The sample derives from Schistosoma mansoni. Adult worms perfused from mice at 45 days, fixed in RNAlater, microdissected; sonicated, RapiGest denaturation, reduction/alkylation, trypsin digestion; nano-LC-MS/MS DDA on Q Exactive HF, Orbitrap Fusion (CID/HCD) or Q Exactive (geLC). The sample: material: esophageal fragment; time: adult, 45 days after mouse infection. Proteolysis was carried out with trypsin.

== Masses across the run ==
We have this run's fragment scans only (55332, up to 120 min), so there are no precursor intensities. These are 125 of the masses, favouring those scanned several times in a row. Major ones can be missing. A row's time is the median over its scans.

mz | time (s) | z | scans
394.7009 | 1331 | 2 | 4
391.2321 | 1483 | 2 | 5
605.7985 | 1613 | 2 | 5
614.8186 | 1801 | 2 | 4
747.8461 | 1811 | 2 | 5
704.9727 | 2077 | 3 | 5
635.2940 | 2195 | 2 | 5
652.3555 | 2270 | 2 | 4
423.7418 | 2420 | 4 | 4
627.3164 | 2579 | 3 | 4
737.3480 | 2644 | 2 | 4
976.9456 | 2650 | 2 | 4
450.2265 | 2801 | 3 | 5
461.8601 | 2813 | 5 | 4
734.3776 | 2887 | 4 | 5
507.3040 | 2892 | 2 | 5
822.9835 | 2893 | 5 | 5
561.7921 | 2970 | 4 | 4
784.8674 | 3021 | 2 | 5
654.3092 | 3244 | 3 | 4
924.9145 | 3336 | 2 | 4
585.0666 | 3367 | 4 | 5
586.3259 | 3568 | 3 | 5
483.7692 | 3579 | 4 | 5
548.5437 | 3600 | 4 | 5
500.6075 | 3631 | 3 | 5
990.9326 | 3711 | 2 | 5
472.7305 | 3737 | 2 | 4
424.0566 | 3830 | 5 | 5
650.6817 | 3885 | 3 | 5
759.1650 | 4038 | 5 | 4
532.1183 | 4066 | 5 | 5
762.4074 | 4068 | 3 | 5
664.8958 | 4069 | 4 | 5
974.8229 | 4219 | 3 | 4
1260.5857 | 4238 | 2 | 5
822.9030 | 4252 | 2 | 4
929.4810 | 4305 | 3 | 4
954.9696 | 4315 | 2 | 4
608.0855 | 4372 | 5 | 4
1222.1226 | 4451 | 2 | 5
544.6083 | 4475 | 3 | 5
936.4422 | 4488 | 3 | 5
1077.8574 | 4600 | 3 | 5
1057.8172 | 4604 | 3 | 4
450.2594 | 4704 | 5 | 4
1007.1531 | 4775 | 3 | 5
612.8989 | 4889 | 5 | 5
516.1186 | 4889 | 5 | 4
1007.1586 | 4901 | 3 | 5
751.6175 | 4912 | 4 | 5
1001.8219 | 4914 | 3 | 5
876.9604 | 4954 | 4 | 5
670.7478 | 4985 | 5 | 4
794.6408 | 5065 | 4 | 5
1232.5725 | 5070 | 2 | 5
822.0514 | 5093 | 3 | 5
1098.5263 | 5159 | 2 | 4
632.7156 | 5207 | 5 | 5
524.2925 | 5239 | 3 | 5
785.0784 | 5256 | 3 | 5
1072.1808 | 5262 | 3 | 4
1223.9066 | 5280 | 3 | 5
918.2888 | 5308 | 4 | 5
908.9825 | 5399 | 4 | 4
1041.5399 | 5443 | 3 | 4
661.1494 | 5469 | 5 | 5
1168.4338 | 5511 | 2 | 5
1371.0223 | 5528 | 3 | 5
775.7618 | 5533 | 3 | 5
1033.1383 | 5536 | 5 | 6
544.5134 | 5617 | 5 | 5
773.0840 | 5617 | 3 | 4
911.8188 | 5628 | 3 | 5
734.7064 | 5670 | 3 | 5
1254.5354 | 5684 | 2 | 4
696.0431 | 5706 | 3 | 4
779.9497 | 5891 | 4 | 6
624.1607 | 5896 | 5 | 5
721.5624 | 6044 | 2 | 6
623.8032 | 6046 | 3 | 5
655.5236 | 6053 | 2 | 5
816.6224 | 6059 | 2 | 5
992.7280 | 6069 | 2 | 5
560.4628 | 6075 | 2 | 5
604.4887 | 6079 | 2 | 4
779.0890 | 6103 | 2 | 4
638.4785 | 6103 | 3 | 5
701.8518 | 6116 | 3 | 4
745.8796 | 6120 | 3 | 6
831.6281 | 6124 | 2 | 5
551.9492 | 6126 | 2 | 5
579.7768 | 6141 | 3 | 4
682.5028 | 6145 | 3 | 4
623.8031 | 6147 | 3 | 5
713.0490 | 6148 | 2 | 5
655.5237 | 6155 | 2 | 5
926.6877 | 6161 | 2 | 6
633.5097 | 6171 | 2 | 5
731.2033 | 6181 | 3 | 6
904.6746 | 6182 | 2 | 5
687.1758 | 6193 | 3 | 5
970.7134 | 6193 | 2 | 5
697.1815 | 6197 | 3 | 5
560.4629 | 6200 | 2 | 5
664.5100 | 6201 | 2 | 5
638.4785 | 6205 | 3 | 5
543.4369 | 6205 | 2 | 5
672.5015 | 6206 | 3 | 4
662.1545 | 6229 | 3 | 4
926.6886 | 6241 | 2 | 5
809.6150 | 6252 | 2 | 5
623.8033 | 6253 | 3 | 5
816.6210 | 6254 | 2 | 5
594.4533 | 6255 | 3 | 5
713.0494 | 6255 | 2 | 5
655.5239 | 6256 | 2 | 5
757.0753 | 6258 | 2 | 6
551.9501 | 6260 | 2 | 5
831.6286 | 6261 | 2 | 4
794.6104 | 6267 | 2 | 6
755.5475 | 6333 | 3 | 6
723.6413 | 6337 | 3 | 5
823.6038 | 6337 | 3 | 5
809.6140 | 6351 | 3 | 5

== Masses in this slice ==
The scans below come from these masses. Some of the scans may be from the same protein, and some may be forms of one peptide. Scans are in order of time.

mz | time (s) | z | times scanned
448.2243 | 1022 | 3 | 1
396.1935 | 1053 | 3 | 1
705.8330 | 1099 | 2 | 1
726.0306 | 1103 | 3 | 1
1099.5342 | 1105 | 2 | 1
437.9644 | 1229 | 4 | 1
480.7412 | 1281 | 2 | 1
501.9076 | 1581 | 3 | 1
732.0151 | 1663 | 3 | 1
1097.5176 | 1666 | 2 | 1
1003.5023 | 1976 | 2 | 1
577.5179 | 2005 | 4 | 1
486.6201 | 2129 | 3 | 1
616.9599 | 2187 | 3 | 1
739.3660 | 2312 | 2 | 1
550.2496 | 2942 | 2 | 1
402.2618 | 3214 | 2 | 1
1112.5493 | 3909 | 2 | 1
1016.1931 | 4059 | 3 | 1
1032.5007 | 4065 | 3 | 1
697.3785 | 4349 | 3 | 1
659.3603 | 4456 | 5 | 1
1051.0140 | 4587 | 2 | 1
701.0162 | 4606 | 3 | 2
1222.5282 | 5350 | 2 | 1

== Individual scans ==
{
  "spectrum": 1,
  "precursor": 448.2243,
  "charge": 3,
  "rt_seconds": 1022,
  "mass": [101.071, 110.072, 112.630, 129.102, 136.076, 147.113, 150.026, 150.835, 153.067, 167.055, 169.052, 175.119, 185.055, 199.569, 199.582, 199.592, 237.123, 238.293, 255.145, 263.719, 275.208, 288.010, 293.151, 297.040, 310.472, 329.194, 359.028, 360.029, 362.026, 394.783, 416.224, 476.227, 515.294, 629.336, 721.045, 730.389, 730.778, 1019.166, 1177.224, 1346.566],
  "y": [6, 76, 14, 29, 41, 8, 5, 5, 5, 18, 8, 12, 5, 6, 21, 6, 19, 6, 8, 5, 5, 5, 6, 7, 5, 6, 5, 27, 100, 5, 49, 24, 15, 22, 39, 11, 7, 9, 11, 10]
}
Shortlist: {"RTMSHTNVSGPR": "fairly high"}
From: SH2 domain-containing protein (A0A5K4FAP3)
Fragment assignments: 110.07 [immonium H]; 175.12 [y(1)]; 255.15 [y(2)-NH3]; 329.19 [y(3)]; 416.22 [y(4)]; 476.23 [b(4)]; 515.29 [y(5)]; 629.34 [y(6)]; 730.39 [y(7)]

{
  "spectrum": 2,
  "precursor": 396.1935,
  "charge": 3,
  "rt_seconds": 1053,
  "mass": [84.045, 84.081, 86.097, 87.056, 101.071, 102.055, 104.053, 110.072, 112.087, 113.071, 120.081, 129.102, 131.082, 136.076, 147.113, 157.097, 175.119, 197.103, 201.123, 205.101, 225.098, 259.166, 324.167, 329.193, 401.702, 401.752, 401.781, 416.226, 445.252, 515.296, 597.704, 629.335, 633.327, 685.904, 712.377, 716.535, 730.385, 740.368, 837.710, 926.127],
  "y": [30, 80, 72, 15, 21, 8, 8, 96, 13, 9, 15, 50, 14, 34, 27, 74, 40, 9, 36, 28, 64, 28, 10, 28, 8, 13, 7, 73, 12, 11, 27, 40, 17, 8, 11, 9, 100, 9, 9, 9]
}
Relative to scan 1, the neutral mass is about 156.09 Da lighter. Shared peaks include scan 1's y(1), y(3), y(4), y(5), y(6) and y(7).
Shortlist: {"TMSHTNVSGPR": "high"}
From: SH2 domain-containing protein (A0A5K4FAP3)
Fragment assignments: 87.06 [immonium N]; 104.05 [immonium M]; 110.07 [immonium H]; 112.09 [immonium R-NH3]; 175.12 [y(1)]; 205.10 [a(2)]; 329.19 [y(3)]; 416.23 [y(4)]; 515.30 [y(5)]; 629.34 [y(6)]; 712.38 [y(7)-H2O]; 730.39 [y(7)]

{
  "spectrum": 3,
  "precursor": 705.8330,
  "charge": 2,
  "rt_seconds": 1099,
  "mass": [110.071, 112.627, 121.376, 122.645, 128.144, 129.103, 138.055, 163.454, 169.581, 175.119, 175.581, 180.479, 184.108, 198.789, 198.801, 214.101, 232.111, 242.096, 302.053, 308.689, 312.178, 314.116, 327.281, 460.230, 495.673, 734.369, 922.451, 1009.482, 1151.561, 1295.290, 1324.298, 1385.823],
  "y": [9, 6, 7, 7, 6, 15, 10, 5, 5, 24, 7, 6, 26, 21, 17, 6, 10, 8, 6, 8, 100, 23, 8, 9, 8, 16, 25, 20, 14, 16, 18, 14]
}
Shortlist: {"QMAASSTGLHDHR": "high"}
From: SH2 domain-containing protein (A0A5K4FAP3)
Fragment assignments: 110.07 [immonium H]; 175.12 [y(1)]; 232.11 [a(2)]; 242.10 [b(2)-H2O]; 312.18 [y(2)]; 314.12 [b(3)-NH3]; 734.37 [y(6)]; 922.45 [y(8)]; 1009.48 [y(9)]; 1151.56 [y(11)]

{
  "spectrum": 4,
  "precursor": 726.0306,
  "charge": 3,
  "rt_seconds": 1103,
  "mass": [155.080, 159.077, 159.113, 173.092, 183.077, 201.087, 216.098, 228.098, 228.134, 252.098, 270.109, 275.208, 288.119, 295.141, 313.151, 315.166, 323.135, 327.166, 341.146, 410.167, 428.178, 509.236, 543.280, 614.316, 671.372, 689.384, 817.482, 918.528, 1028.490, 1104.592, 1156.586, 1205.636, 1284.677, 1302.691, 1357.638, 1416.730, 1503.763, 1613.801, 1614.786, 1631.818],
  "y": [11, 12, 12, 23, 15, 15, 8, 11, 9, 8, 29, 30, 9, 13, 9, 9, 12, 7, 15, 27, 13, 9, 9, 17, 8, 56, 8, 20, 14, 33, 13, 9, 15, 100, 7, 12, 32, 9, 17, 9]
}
Shortlist: {"EASASVQSNPTGETKPTTDKK": "high"}
From: UV excision repair protein RAD23 (Rad23, A9CBJ4)
Fragment assignments: 159.08 [AS internal]; 173.09 [a(2)]; 183.08 [b(2)-H2O]; 201.09 [b(2)]; 216.10 [QS internal]; 228.13 [VQ internal]; 270.11 [b(3)-H2O]; 275.21 [y(2)]; 288.12 [b(3)]; 295.14 [NPT-H2O internal]; 313.15 [NPT internal]; 315.17 [SVQ internal]; 341.15 [b(4)-H2O]; 428.18 [b(5)-H2O]; 543.28 [PTTDK internal]; 614.32 [PTGETK internal]; 671.37 [y(6)-H2O]; 689.38 [y(6)]; 817.48 [y(7)]; 918.53 [y(8)]; 1104.59 [y(10)]; 1205.64 [y(11)]; 1284.68 [y(12)-H2O]; 1302.69 [y(12)]; 1416.73 [y(13)]; 1503.76 [y(14)]; 1613.80 [y(15)-H2O]; 1614.79 [y(15)-NH3]; 1631.82 [y(15)]

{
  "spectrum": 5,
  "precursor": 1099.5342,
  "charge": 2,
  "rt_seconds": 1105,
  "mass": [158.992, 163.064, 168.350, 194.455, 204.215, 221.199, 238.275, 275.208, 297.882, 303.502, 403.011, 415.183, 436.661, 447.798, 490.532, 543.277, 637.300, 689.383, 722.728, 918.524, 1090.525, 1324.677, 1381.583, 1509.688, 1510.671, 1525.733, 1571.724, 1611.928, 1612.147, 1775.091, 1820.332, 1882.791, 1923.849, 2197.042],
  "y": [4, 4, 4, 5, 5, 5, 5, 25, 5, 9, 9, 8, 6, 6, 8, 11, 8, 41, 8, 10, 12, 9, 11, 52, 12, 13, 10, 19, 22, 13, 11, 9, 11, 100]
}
Shortlist: {"EASASVQSNPTGETKPTTDKK with a sodium ion in place of a proton (+21.982 Da) (unlocalised)": "low"}
From: UV excision repair protein RAD23 (Rad23, A9CBJ4), if the peptide is right
Fragment assignments: 275.21 [y(2)]; 415.18 [PTTD internal]; 543.28 [PTTDK internal]; 689.38 [y(6)]; 918.52 [y(8)]; 1090.53 [precursor-H2O++]; 1324.68 [y(12)]; 1381.58 [b(14)]; 1509.69 [b(15)]; 1525.73 [y(14)]; 1923.85 [b(19)]

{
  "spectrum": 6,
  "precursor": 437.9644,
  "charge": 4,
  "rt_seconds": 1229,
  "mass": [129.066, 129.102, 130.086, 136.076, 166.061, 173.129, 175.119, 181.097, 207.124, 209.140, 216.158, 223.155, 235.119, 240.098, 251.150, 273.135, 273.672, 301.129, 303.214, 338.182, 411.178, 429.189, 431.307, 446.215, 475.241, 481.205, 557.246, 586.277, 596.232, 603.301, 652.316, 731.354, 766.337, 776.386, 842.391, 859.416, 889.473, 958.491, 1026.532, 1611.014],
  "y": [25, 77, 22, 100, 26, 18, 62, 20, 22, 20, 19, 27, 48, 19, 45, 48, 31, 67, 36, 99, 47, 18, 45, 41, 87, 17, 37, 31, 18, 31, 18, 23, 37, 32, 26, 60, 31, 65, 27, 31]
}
Shortlist: {"HYQQPHVQQQHYR": "high"}
From: SH2 domain-containing protein (A0A5K4FAP3)
Fragment assignments: 136.08 [immonium Y]; 175.12 [y(1)]; 207.12 [PH-CO internal]; 235.12 [PH internal]; 273.14 [a(2)]; 301.13 [b(2)]; 338.18 [y(2)]; 411.18 [b(3)-H2O]; 429.19 [b(3)]; 475.24 [y(3)]; 557.25 [b(4)]; 586.28 [y(4)-NH3]; 603.30 [y(4)]; 652.32 [y(10)-NH3++]; 731.35 [y(5)]; 842.39 [y(6)-NH3]; 859.42 [y(6)]; 958.49 [y(7)]

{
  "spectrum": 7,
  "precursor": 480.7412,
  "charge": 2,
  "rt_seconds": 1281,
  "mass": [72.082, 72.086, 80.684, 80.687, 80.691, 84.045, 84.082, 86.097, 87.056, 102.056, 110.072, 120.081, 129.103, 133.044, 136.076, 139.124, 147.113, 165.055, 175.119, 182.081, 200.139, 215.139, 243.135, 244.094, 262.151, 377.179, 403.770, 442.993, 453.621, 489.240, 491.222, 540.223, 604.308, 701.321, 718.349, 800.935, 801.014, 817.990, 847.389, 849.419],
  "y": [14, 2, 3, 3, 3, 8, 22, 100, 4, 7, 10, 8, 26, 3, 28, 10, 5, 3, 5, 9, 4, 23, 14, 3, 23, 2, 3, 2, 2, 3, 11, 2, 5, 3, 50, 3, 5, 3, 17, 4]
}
Shortlist: {"IENINDSR": "high"}
From: SH2 domain-containing protein (A0A5K4FAP3)
Fragment assignments: 84.05 [immonium E-H2O]; 86.10 [immonium L/I]; 87.06 [immonium N]; 102.06 [immonium E]; 175.12 [y(1)]; 215.14 [a(2)]; 243.14 [b(2)]; 244.09 [EN internal]; 262.15 [y(2)]; 377.18 [y(3)]; 491.22 [y(4)]; 604.31 [y(5)]; 701.32 [y(6)-NH3]; 718.35 [y(6)]; 847.39 [y(7)]

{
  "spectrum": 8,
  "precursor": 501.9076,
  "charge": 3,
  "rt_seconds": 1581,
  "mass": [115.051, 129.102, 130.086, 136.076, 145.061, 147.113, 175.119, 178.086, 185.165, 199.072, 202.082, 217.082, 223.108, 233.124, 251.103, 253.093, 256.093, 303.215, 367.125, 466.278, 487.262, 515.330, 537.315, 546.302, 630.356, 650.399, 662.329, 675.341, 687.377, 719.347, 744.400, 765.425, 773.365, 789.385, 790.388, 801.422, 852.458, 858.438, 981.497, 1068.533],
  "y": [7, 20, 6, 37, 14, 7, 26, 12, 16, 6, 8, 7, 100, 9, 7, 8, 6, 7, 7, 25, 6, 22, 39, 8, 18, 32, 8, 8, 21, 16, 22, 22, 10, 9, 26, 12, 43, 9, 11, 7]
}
Shortlist: {"SYQGSESDLAYKR": "high"}
From: SH2 domain-containing protein (A0A5K4FAP3)
Fragment assignments: 136.08 [immonium Y]; 145.06 [GS internal]; 175.12 [y(1)]; 199.07 [SE-H2O internal]; 217.08 [SE internal]; 223.11 [a(2)]; 251.10 [b(2)]; 303.22 [y(2)]; 466.28 [y(3)]; 537.32 [y(4)]; 650.40 [y(5)]; 765.43 [y(6)]; 852.46 [y(7)]; 981.50 [y(8)]; 1068.53 [y(9)]

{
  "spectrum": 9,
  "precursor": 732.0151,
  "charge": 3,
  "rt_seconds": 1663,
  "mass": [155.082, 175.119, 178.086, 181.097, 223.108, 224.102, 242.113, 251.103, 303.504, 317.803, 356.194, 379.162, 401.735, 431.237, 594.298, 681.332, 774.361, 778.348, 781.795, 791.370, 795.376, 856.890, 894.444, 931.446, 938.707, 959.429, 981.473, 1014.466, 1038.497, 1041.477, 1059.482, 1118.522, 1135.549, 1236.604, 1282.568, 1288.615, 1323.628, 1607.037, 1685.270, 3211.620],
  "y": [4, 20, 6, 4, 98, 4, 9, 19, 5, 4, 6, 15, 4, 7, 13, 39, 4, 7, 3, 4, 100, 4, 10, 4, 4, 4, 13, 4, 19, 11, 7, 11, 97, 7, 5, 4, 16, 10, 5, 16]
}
Shortlist: {"SYQVQQHSTPGSVNSYQQR": "high"}
From: SH2 domain-containing protein (A0A5K4FAP3)
Fragment assignments: 155.08 [PG internal]; 175.12 [y(1)]; 223.11 [a(2)]; 224.10 [PGS-H2O internal]; 242.11 [PGS internal]; 251.10 [b(2)]; 356.19 [QVQ internal]; 379.16 [b(3)]; 431.24 [y(3)]; 594.30 [y(4)]; 681.33 [y(5)]; 778.35 [y(6)-NH3]; 795.38 [y(6)]; 894.44 [y(7)]; 981.47 [y(8)]; 1038.50 [y(9)]; 1041.48 [b(9)-H2O]; 1059.48 [b(9)]; 1118.52 [y(10)-NH3]; 1135.55 [y(10)]; 1236.60 [y(11)]; 1323.63 [y(12)]

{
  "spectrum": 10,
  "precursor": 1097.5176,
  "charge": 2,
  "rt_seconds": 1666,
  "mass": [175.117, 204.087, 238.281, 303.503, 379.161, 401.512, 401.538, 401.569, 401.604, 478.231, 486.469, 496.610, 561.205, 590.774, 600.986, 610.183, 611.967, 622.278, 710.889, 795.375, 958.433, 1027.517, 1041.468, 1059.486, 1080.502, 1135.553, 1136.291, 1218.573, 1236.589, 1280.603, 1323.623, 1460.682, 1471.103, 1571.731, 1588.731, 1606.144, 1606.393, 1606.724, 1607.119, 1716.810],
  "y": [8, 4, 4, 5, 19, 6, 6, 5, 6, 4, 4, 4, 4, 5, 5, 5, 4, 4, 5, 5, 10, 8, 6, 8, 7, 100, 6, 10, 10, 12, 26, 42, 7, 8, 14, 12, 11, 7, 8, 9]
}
Same neutral mass as scan 9, in a different charge state and at about the same time. The peaks in common include that scan's b(3), b(9), y(1), y(6), y(10), y(11) and y(12).
Shortlist: {"SYQVQQHSTPGSVNSYQQR": "high"}
From: SH2 domain-containing protein (A0A5K4FAP3)
Fragment assignments: 175.12 [y(1)]; 379.16 [b(3)]; 478.23 [b(4)]; 795.38 [y(6)]; 958.43 [b(8)]; 1041.47 [b(9)-H2O]; 1059.49 [b(9)]; 1135.55 [y(10)]; 1218.57 [y(11)-H2O]; 1236.59 [y(11)]; 1323.62 [y(12)]; 1460.68 [y(13)]; 1571.73 [y(14)-NH3]; 1588.73 [y(14)]; 1716.81 [y(15)]

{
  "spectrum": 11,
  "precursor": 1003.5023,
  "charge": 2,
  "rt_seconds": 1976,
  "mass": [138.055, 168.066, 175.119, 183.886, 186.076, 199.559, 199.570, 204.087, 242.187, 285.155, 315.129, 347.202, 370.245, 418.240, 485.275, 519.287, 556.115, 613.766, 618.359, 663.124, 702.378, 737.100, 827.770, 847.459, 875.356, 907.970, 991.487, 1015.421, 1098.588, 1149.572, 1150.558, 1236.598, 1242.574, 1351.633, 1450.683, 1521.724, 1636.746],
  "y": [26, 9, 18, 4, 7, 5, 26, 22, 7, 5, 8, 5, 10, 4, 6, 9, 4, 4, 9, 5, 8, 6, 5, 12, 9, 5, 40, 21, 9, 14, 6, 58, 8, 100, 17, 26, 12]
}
Shortlist: {"IKQDAVDSGNMTQVTATAR": "high"}
From: SH2 domain-containing protein (A0A5K4FAP3)
Fragment assignments: 175.12 [y(1)]; 242.19 [b(2)]; 315.13 [QDA internal]; 347.20 [y(3)]; 370.25 [b(3)]; 418.24 [y(4)]; 485.28 [b(4)]; 519.29 [y(5)]; 618.36 [y(6)]; 847.46 [y(8)]; 1149.57 [y(11)]; 1236.60 [y(12)]; 1242.57 [b(12)-H2O]; 1351.63 [y(13)]; 1450.68 [y(14)]; 1521.72 [y(15)]; 1636.75 [y(16)]

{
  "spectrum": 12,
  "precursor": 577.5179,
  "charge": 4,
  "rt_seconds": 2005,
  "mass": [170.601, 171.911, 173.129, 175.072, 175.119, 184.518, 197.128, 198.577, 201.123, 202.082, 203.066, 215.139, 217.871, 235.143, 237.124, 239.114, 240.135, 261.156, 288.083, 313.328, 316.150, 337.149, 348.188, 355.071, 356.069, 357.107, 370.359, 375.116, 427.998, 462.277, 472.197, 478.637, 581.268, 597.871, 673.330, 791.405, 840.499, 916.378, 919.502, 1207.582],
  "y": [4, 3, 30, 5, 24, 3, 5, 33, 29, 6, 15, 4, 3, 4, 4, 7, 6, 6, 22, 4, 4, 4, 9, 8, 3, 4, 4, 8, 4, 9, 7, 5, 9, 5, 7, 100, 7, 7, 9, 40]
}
Shortlist: {"LSDGDLTC[Carbamidomethyl]THC[Carbamidomethyl]QKPLNYER": "fairly high"}
From: Poly [ADP-ribose] polymerase (A0A3Q0KLJ1)
Fragment assignments: 173.13 [a(2)]; 175.07 [SD-CO internal]; 175.12 [y(1)]; 197.13 [LT-H2O internal]; 201.12 [b(2)]; 203.07 [SD internal]; 215.14 [LT internal]; 239.11 [TH internal]; 288.08 [DGD internal]; 316.15 [b(3)]; 375.12 [SDGD internal]; 581.27 [y(4)]; 791.41 [y(6)]; 919.50 [y(7)]; 1207.58 [y(9)]

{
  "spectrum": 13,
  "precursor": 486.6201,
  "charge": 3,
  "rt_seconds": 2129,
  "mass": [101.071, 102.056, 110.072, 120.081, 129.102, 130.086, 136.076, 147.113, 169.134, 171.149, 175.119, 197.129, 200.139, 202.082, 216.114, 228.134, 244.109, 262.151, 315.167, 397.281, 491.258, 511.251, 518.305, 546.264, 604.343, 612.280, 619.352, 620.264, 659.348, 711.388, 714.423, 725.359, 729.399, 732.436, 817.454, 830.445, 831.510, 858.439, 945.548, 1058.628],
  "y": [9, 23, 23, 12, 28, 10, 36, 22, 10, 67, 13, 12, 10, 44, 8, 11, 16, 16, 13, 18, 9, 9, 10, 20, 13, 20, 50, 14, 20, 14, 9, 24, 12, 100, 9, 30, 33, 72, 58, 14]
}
Shortlist: {"VVSNLNVLTNTRK": "high"}
From: SH2 domain-containing protein (A0A5K4FAP3)
Fragment assignments: 129.10 [y(1)-H2O]; 130.09 [y(1)-NH3]; 147.11 [y(1)]; 171.15 [a(2)]; 315.17 [SNL internal]; 518.31 [y(4)]; 619.35 [y(5)]; 714.42 [y(6)-H2O]; 732.44 [y(6)]; 831.51 [y(7)]; 945.55 [y(8)]; 1058.63 [y(9)]

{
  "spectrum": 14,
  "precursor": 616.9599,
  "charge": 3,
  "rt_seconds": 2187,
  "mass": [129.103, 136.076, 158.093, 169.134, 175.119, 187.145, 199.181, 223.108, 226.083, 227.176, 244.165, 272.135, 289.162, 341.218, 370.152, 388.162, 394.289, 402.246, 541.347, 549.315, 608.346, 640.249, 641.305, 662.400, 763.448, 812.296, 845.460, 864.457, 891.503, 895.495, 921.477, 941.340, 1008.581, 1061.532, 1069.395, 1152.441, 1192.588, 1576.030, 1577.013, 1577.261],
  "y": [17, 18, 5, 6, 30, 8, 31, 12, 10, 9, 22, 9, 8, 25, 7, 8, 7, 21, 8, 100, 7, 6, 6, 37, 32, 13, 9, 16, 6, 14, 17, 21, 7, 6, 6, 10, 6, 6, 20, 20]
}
Shortlist: {"QNYNHDGEQTIFINR": "high"}
From: SH2 domain-containing protein (A0A5K4FAP3)
Fragment assignments: 136.08 [immonium Y]; 158.09 [y(1)-NH3]; 175.12 [y(1)]; 226.08 [b(2)-NH3]; 272.14 [y(2)-NH3]; 289.16 [y(2)]; 388.16 [b(3)-H2O]; 402.25 [y(3)]; 549.32 [y(4)]; 640.25 [b(5)-NH3]; 662.40 [y(5)]; 763.45 [y(6)]; 812.30 [b(7)-NH3]; 891.50 [y(7)]; 941.34 [b(8)-NH3]; 1069.40 [b(9)-NH3]; 1192.59 [y(10)]

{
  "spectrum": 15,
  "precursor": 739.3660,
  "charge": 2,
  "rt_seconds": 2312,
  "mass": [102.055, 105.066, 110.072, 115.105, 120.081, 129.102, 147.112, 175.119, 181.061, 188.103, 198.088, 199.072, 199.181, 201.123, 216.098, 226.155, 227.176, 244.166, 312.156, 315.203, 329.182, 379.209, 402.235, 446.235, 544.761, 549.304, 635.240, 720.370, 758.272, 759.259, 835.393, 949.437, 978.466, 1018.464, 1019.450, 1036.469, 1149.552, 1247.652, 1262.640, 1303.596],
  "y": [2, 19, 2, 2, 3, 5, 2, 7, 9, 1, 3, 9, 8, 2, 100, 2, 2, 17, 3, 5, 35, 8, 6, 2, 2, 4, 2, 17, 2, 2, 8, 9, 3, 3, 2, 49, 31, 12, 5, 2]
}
Shortlist: {"SQIISNDGNFSAPK": "high"}
From: SH2 domain-containing protein (A0A5K4FAP3)
Fragment assignments: 120.08 [immonium F]; 129.10 [y(1)-H2O]; 147.11 [y(1)]; 188.10 [a(2)]; 198.09 [b(2)-H2O]; 199.07 [b(2)-NH3]; 199.18 [II-CO internal]; 201.12 [IS internal]; 216.10 [b(2)]; 226.16 [y(2)-H2O]; 227.18 [II internal]; 244.17 [y(2)]; 312.16 [b(3)-NH3]; 315.20 [y(3)]; 329.18 [b(3)]; 402.24 [y(4)]; 549.30 [y(5)]; 720.37 [y(7)]; 835.39 [y(8)]; 949.44 [y(9)]; 1018.46 [y(10)-H2O]; 1019.45 [y(10)-NH3]; 1036.47 [y(10)]; 1149.55 [y(11)]; 1262.64 [y(12)]
Probably mixed in: DDLREQFQAAER, charge 2, m/z 739.36; its peaks: 175.12 [y(1)]; 446.24 [y(4)]; 978.47 [y(8)]; 1247.65 [y(10)]; 1303.60 [b(11)]

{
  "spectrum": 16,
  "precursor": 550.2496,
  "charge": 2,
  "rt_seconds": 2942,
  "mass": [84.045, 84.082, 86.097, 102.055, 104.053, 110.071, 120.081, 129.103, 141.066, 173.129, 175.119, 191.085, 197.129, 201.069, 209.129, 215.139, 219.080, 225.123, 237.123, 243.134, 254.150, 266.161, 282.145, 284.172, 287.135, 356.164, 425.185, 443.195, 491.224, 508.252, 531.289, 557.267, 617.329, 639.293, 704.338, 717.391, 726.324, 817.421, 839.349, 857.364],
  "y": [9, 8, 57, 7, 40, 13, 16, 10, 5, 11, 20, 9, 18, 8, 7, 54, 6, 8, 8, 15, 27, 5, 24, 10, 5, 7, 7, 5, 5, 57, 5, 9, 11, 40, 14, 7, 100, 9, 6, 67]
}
Shortlist: {"ELMSMGFER": "high"}
From: UV excision repair protein RAD23 (Rad23, A9CBJ4)
Fragment assignments: 84.05 [immonium E-H2O]; 86.10 [immonium L/I]; 102.06 [a(1)]; 104.05 [immonium M]; 120.08 [immonium F]; 175.12 [y(1)]; 191.09 [MS-CO internal]; 201.07 [MS-H2O internal]; 215.14 [a(2)]; 219.08 [MS internal]; 225.12 [b(2)-H2O]; 243.13 [b(2)]; 287.14 [y(2)-NH3]; 356.16 [b(3)-H2O]; 443.20 [b(4)-H2O]; 491.22 [y(4)-NH3]; 508.25 [y(4)]; 639.29 [y(5)]; 726.32 [y(6)]; 839.35 [y(7)-H2O]; 857.36 [y(7)]

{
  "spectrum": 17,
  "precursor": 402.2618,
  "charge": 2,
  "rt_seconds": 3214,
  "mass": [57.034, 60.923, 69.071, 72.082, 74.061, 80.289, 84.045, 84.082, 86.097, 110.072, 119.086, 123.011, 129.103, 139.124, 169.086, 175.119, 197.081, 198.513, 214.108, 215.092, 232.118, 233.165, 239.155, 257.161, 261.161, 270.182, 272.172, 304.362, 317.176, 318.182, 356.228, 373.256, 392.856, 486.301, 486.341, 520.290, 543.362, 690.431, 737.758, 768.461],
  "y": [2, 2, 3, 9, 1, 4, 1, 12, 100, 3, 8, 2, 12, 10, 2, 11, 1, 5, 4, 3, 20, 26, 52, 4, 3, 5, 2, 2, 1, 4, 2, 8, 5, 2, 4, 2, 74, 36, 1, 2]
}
Shortlist: {"IFGLVVR": "high"}
From: SH2 domain-containing protein (A0A5K4FAP3)
Fragment assignments: 72.08 [immonium V]; 86.10 [immonium L/I]; 175.12 [y(1)]; 233.17 [a(2)]; 257.16 [y(2)-NH3]; 261.16 [b(2)]; 270.18 [GLV internal]; 318.18 [b(3)]; 356.23 [y(3)-NH3]; 373.26 [y(3)]; 486.34 [y(4)]; 543.36 [y(5)]; 690.43 [y(6)]

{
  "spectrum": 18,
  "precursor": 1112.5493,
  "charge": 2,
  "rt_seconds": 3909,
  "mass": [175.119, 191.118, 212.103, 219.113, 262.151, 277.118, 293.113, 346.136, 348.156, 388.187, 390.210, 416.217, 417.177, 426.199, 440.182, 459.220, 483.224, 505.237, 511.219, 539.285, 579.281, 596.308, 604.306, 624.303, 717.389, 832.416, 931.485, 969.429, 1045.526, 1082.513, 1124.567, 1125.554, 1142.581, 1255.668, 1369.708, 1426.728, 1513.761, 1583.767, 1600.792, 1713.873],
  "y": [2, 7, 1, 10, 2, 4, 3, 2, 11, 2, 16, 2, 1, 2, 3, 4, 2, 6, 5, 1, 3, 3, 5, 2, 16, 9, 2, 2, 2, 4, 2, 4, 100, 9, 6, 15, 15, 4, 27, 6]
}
Shortlist: {"AFEYLSSGNIPNVDIVDQSR": "high"}
From: UV excision repair protein RAD23 (Rad23, A9CBJ4)
Fragment assignments: 175.12 [y(1)]; 191.12 [a(2)]; 212.10 [PN internal]; 219.11 [b(2)]; 262.15 [y(2)]; 277.12 [FE internal]; 293.11 [EY internal]; 346.14 [SSGN internal]; 348.16 [b(3)]; 390.21 [y(3)]; 426.20 [PNVD internal]; 440.18 [FEY internal]; 483.22 [a(4)]; 505.24 [y(4)]; 511.22 [b(4)]; 539.29 [PNVDI internal]; 596.31 [a(5)]; 604.31 [y(5)]; 624.30 [b(5)]; 717.39 [y(6)]; 832.42 [y(7)]; 931.49 [y(8)]; 969.43 [b(9)]; 1045.53 [y(9)]; 1082.51 [b(10)]; 1124.57 [y(10)-H2O]; 1125.55 [y(10)-NH3]; 1142.58 [y(10)]; 1255.67 [y(11)]; 1369.71 [y(12)]; 1426.73 [y(13)]; 1513.76 [y(14)]; 1583.77 [y(15)-NH3]; 1600.79 [y(15)]; 1713.87 [y(16)]

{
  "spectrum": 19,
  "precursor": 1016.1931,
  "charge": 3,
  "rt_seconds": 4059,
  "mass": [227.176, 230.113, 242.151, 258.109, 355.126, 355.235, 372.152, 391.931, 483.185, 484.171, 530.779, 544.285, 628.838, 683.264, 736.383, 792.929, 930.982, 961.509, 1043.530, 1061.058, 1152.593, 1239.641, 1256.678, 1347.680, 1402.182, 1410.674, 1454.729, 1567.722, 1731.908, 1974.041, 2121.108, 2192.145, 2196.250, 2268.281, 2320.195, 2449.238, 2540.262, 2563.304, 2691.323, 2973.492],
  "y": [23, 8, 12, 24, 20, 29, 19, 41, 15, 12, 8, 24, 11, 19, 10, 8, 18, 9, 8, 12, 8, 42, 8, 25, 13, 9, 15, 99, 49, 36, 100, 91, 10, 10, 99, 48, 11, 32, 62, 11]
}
Shortlist: {"LIQENEQAFLEFINTPVTGTTRPGSQR": "high"}
From: UV excision repair protein RAD23 (Rad23, A9CBJ4)
Fragment assignments: 227.18 [b(2)]; 230.11 [QE-CO internal]; 242.15 [IQ internal]; 258.11 [QE internal]; 355.24 [b(3)]; 372.15 [QEN internal]; 530.78 [y(10)++]; 544.29 [y(5)]; 628.84 [y(12)++]; 736.38 [y(14)++]; 792.93 [y(15)++]; 930.98 [y(17)++]; 1043.53 [y(10)-NH3]; 1061.06 [y(19)++]; 1239.64 [y(12)-NH3]; 1256.68 [y(12)]; 1402.18 [y(25)-NH3++]; 1454.73 [y(14)-NH3]; 1731.91 [y(16)]; 1974.04 [y(18)]; 2121.11 [y(19)]; 2192.15 [y(20)]; 2320.20 [y(21)]; 2449.24 [y(22)]; 2563.30 [y(23)]

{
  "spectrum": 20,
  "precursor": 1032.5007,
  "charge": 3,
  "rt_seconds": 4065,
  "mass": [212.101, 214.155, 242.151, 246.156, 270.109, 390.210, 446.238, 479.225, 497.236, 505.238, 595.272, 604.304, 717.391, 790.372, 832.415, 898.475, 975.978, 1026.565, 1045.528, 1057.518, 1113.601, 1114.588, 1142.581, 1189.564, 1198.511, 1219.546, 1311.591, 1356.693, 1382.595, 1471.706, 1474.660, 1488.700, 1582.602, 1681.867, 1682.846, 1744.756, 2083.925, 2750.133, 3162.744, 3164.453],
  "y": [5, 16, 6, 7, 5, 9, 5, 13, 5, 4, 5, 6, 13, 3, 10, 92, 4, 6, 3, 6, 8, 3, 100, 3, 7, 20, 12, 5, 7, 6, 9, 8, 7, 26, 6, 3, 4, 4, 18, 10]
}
Against scan 18, this peptide measures about 871.40 Da heavier. The peaks in common include scan 18's y(3), y(4), y(5), y(6), y(7), y(9) and y(10). Shifted by that mass: that scan's b(3) to 1219.55 (b(11) here), b(4) to 1382.60 (b(12) here).
Shortlist: {"AGFNNPDRAFEYLSSGNIPNVDIVDQSR": "fairly high"}
From: UV excision repair protein RAD23 (Rad23, A9CBJ4)
Fragment assignments: 390.21 [y(3)]; 505.24 [y(4)]; 604.30 [y(5)]; 717.39 [y(6)]; 832.42 [y(7)]; 1045.53 [y(9)]; 1142.58 [y(10)]; 1219.55 [b(11)]; 1382.60 [b(12)]
Probably mixed in: AATGGQAFPQC[Carbamidomethyl]VFDHWQIYPGDPLDENSKPGQAVAEAR, charge 4, m/z 1032.74; its peaks: 246.16 [y(2)]; 446.24 [y(4)]; 898.48 [y(9)]; 1026.57 [y(10)]; 1113.60 [y(11)]; 1356.69 [y(13)]; 1471.71 [y(14)]

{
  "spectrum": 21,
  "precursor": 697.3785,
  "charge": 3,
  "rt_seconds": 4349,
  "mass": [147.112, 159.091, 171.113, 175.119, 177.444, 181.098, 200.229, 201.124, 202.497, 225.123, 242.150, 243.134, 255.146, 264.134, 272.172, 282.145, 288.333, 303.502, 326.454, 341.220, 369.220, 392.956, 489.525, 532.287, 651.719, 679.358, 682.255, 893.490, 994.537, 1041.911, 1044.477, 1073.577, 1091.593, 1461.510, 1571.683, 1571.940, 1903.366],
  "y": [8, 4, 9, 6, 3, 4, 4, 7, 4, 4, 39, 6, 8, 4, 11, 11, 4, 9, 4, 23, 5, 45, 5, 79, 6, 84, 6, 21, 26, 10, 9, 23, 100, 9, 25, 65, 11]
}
Shortlist: {"IQVLESSELPTTLFPYPR": "high"}
From: SH2 domain-containing protein (A0A5K4FAP3)
Fragment assignments: 175.12 [y(1)]; 225.12 [b(2)-NH3]; 242.15 [b(2)]; 243.13 [LE internal]; 255.15 [y(2)-NH3]; 272.17 [y(2)]; 341.22 [b(3)]; 532.29 [y(4)]; 679.36 [y(5)]; 893.49 [y(7)]; 994.54 [y(8)]; 1073.58 [y(9)-H2O]; 1091.59 [y(9)]

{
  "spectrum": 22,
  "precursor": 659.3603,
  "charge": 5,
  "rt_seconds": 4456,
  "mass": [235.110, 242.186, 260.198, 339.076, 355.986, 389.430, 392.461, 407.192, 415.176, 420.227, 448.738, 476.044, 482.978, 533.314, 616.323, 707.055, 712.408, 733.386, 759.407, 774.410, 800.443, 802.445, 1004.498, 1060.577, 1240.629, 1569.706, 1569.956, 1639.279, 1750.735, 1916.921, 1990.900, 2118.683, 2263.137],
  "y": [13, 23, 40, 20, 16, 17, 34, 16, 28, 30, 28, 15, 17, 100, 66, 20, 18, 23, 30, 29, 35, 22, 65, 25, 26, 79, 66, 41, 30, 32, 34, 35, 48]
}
Shortlist: {"LKGFASEPVFPSLAALINRHTQDALALPC[Carbamidomethyl]R": "low"}
From: SH2 domain-containing protein (A0A5K4FAP3), if the peptide is right
Fragment assignments: 242.19 [b(2)]; 415.18 [y(3)-NH3]; 616.32 [y(5)]; 733.39 [b(7)]; 800.44 [y(7)]; 1060.58 [y(19)++]

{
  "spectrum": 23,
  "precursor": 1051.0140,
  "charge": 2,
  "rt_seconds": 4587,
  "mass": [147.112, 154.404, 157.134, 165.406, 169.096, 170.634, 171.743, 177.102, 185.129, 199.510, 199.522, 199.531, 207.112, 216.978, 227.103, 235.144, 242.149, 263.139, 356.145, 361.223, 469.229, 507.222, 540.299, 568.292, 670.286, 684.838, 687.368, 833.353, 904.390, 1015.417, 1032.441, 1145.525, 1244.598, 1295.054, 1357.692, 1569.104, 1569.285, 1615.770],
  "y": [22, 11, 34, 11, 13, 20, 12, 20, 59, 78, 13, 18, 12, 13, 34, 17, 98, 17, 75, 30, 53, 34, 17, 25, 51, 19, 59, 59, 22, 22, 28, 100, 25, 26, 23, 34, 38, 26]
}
Shortlist: {"ALGFPEELVIQAYYAC[Carbamidomethyl]EK": "fairly high"}
From: UV excision repair protein RAD23 (Rad23, A9CBJ4)
Fragment assignments: 147.11 [y(1)]; 157.13 [a(2)]; 185.13 [b(2)]; 227.10 [PE internal]; 242.15 [b(3)]; 356.15 [PEE internal]; 469.23 [PEEL internal]; 507.22 [y(4)]; 670.29 [y(5)]; 833.35 [y(6)]; 904.39 [y(7)]; 1015.42 [y(8)-NH3]; 1032.44 [y(8)]; 1145.53 [y(9)]; 1244.60 [y(10)]; 1357.69 [y(11)]; 1615.77 [y(13)]

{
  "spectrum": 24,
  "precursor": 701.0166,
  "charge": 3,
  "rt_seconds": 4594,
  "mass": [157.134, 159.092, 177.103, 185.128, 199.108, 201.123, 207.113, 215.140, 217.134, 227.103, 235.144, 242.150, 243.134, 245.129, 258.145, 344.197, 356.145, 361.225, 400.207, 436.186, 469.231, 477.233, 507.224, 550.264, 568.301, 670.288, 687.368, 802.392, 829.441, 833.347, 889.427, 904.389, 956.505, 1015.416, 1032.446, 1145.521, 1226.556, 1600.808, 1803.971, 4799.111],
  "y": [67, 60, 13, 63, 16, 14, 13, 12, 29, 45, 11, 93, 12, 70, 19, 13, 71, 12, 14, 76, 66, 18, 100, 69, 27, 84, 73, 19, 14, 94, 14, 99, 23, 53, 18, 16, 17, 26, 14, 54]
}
The same neutral mass as scan 23, at another charge and at about the same time. The peaks in common include that scan's b(2), b(3), y(4), y(5), y(6), y(7), y(8) and y(9).
Shortlist: {"ALGFPEELVIQAYYAC[Carbamidomethyl]EK": "high"}
From: UV excision repair protein RAD23 (Rad23, A9CBJ4)
Fragment assignments: 157.13 [a(2)]; 185.13 [b(2)]; 199.11 [PE-CO internal]; 215.14 [EL-CO internal]; 217.13 [FP-CO internal]; 227.10 [PE internal]; 242.15 [b(3)]; 243.13 [EL internal]; 245.13 [FP internal]; 258.15 [y(2)-H2O]; 356.15 [PEE internal]; 436.19 [y(3)]; 469.23 [PEEL internal]; 507.22 [y(4)]; 568.30 [PEELV internal]; 670.29 [y(5)]; 833.35 [y(6)]; 904.39 [y(7)]; 956.51 [b(9)]; 1015.42 [y(8)-NH3]; 1032.45 [y(8)]; 1145.52 [y(9)]

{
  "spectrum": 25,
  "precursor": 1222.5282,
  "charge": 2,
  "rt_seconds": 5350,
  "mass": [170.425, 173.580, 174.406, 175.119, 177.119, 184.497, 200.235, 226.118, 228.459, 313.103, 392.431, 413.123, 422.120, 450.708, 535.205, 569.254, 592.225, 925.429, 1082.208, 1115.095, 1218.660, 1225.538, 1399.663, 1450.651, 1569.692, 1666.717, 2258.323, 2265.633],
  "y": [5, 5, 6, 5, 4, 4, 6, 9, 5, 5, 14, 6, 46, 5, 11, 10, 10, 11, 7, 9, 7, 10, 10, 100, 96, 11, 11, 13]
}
Shortlist: {"C[Pyro-carbamidomethyl]FMLGSVDTPQWNNELC[Carbamidomethyl]FSR": "low"}
From: SH2 domain-containing protein (A0A5K4FAP3), if the peptide is right
Fragment assignments: 175.12 [y(1)]; 226.12 [PQ internal]; 422.12 [b(3)]; 535.21 [b(4)]; 569.25 [y(4)]; 592.23 [b(5)]; 925.43 [y(7)]; 1225.54 [y(9)]; 1450.65 [y(11)]; 1666.72 [y(13)]

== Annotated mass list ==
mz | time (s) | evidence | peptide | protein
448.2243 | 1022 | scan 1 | RTMSHTNVSGPR | SH2 domain-containing protein (A0A5K4FAP3)
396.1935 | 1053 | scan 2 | TMSHTNVSGPR | SH2 domain-containing protein (A0A5K4FAP3)
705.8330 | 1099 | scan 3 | QMAASSTGLHDHR | SH2 domain-containing protein (A0A5K4FAP3)
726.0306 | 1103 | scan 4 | EASASVQSNPTGETKPTTDKK | Rad23
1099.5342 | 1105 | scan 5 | EASASVQSNPTGETKPTTDKK and a sodium ion in place of a proton (+21.982 Da), position not fixed by the fragments (only a guess) | Rad23, if the peptide is right
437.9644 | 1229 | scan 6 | HYQQPHVQQQHYR | SH2 domain-containing protein (A0A5K4FAP3)
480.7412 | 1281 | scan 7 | IENINDSR | SH2 domain-containing protein (A0A5K4FAP3)
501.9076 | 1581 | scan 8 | SYQGSESDLAYKR | SH2 domain-containing protein (A0A5K4FAP3)
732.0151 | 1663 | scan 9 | SYQVQQHSTPGSVNSYQQR | SH2 domain-containing protein (A0A5K4FAP3)
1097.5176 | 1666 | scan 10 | SYQVQQHSTPGSVNSYQQR | SH2 domain-containing protein (A0A5K4FAP3)
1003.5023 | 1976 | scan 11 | IKQDAVDSGNMTQVTATAR | SH2 domain-containing protein (A0A5K4FAP3)
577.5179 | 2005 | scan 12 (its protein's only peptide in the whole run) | LSDGDLTC[Carbamidomethyl]THC[Carbamidomethyl]QKPLNYER | Poly [ADP-ribose] polymerase (A0A3Q0KLJ1) (rests on one peptide)
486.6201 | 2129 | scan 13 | VVSNLNVLTNTRK | SH2 domain-containing protein (A0A5K4FAP3)
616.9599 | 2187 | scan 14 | QNYNHDGEQTIFINR | SH2 domain-containing protein (A0A5K4FAP3)
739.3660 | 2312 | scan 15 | SQIISNDGNFSAPK | SH2 domain-containing protein (A0A5K4FAP3)
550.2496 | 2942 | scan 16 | ELMSMGFER | Rad23
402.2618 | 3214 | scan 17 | IFGLVVR | SH2 domain-containing protein (A0A5K4FAP3)
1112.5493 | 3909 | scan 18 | AFEYLSSGNIPNVDIVDQSR | Rad23
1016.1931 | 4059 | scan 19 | LIQENEQAFLEFINTPVTGTTRPGSQR | Rad23
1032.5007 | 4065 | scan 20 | AGFNNPDRAFEYLSSGNIPNVDIVDQSR | Rad23
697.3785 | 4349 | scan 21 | IQVLESSELPTTLFPYPR | SH2 domain-containing protein (A0A5K4FAP3)
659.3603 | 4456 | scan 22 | LKGFASEPVFPSLAALINRHTQDALALPC[Carbamidomethyl]R (uncertain) | SH2 domain-containing protein (A0A5K4FAP3), if the peptide is right
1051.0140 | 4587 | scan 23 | ALGFPEELVIQAYYAC[Carbamidomethyl]EK | Rad23
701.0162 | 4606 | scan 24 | ALGFPEELVIQAYYAC[Carbamidomethyl]EK | Rad23
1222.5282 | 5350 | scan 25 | C[Pyro-carbamidomethyl]FMLGSVDTPQWNNELC[Carbamidomethyl]FSR (only a guess) | SH2 domain-containing protein (A0A5K4FAP3), if the peptide is right

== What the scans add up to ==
- Scans 1, 2, 3, 6, 7, 8, 9, 10, 11, 13, 14, 15, 17 and 21: 13 peptides of SH2 domain-containing protein (A0A5K4FAP3). These scans cover residues 1024-1031, 1062-1080, 1093-1118, 1124-1136, 1174-1199, 1383-1400, 1543-1557, 1599-1611, 1629-1647 and 1982-1988 of its 2024 residues. Scans 22 and 25 may belong here too.
- Scans 4, 16, 18, 19, 20, 23 and 24: 6 peptides of UV excision repair protein RAD23 (Rad23, A9CBJ4). These scans cover residues 84-104, 159-167, 176-203, 273-299 and 318-335 of its 354 residues. Scan 5 may belong here too.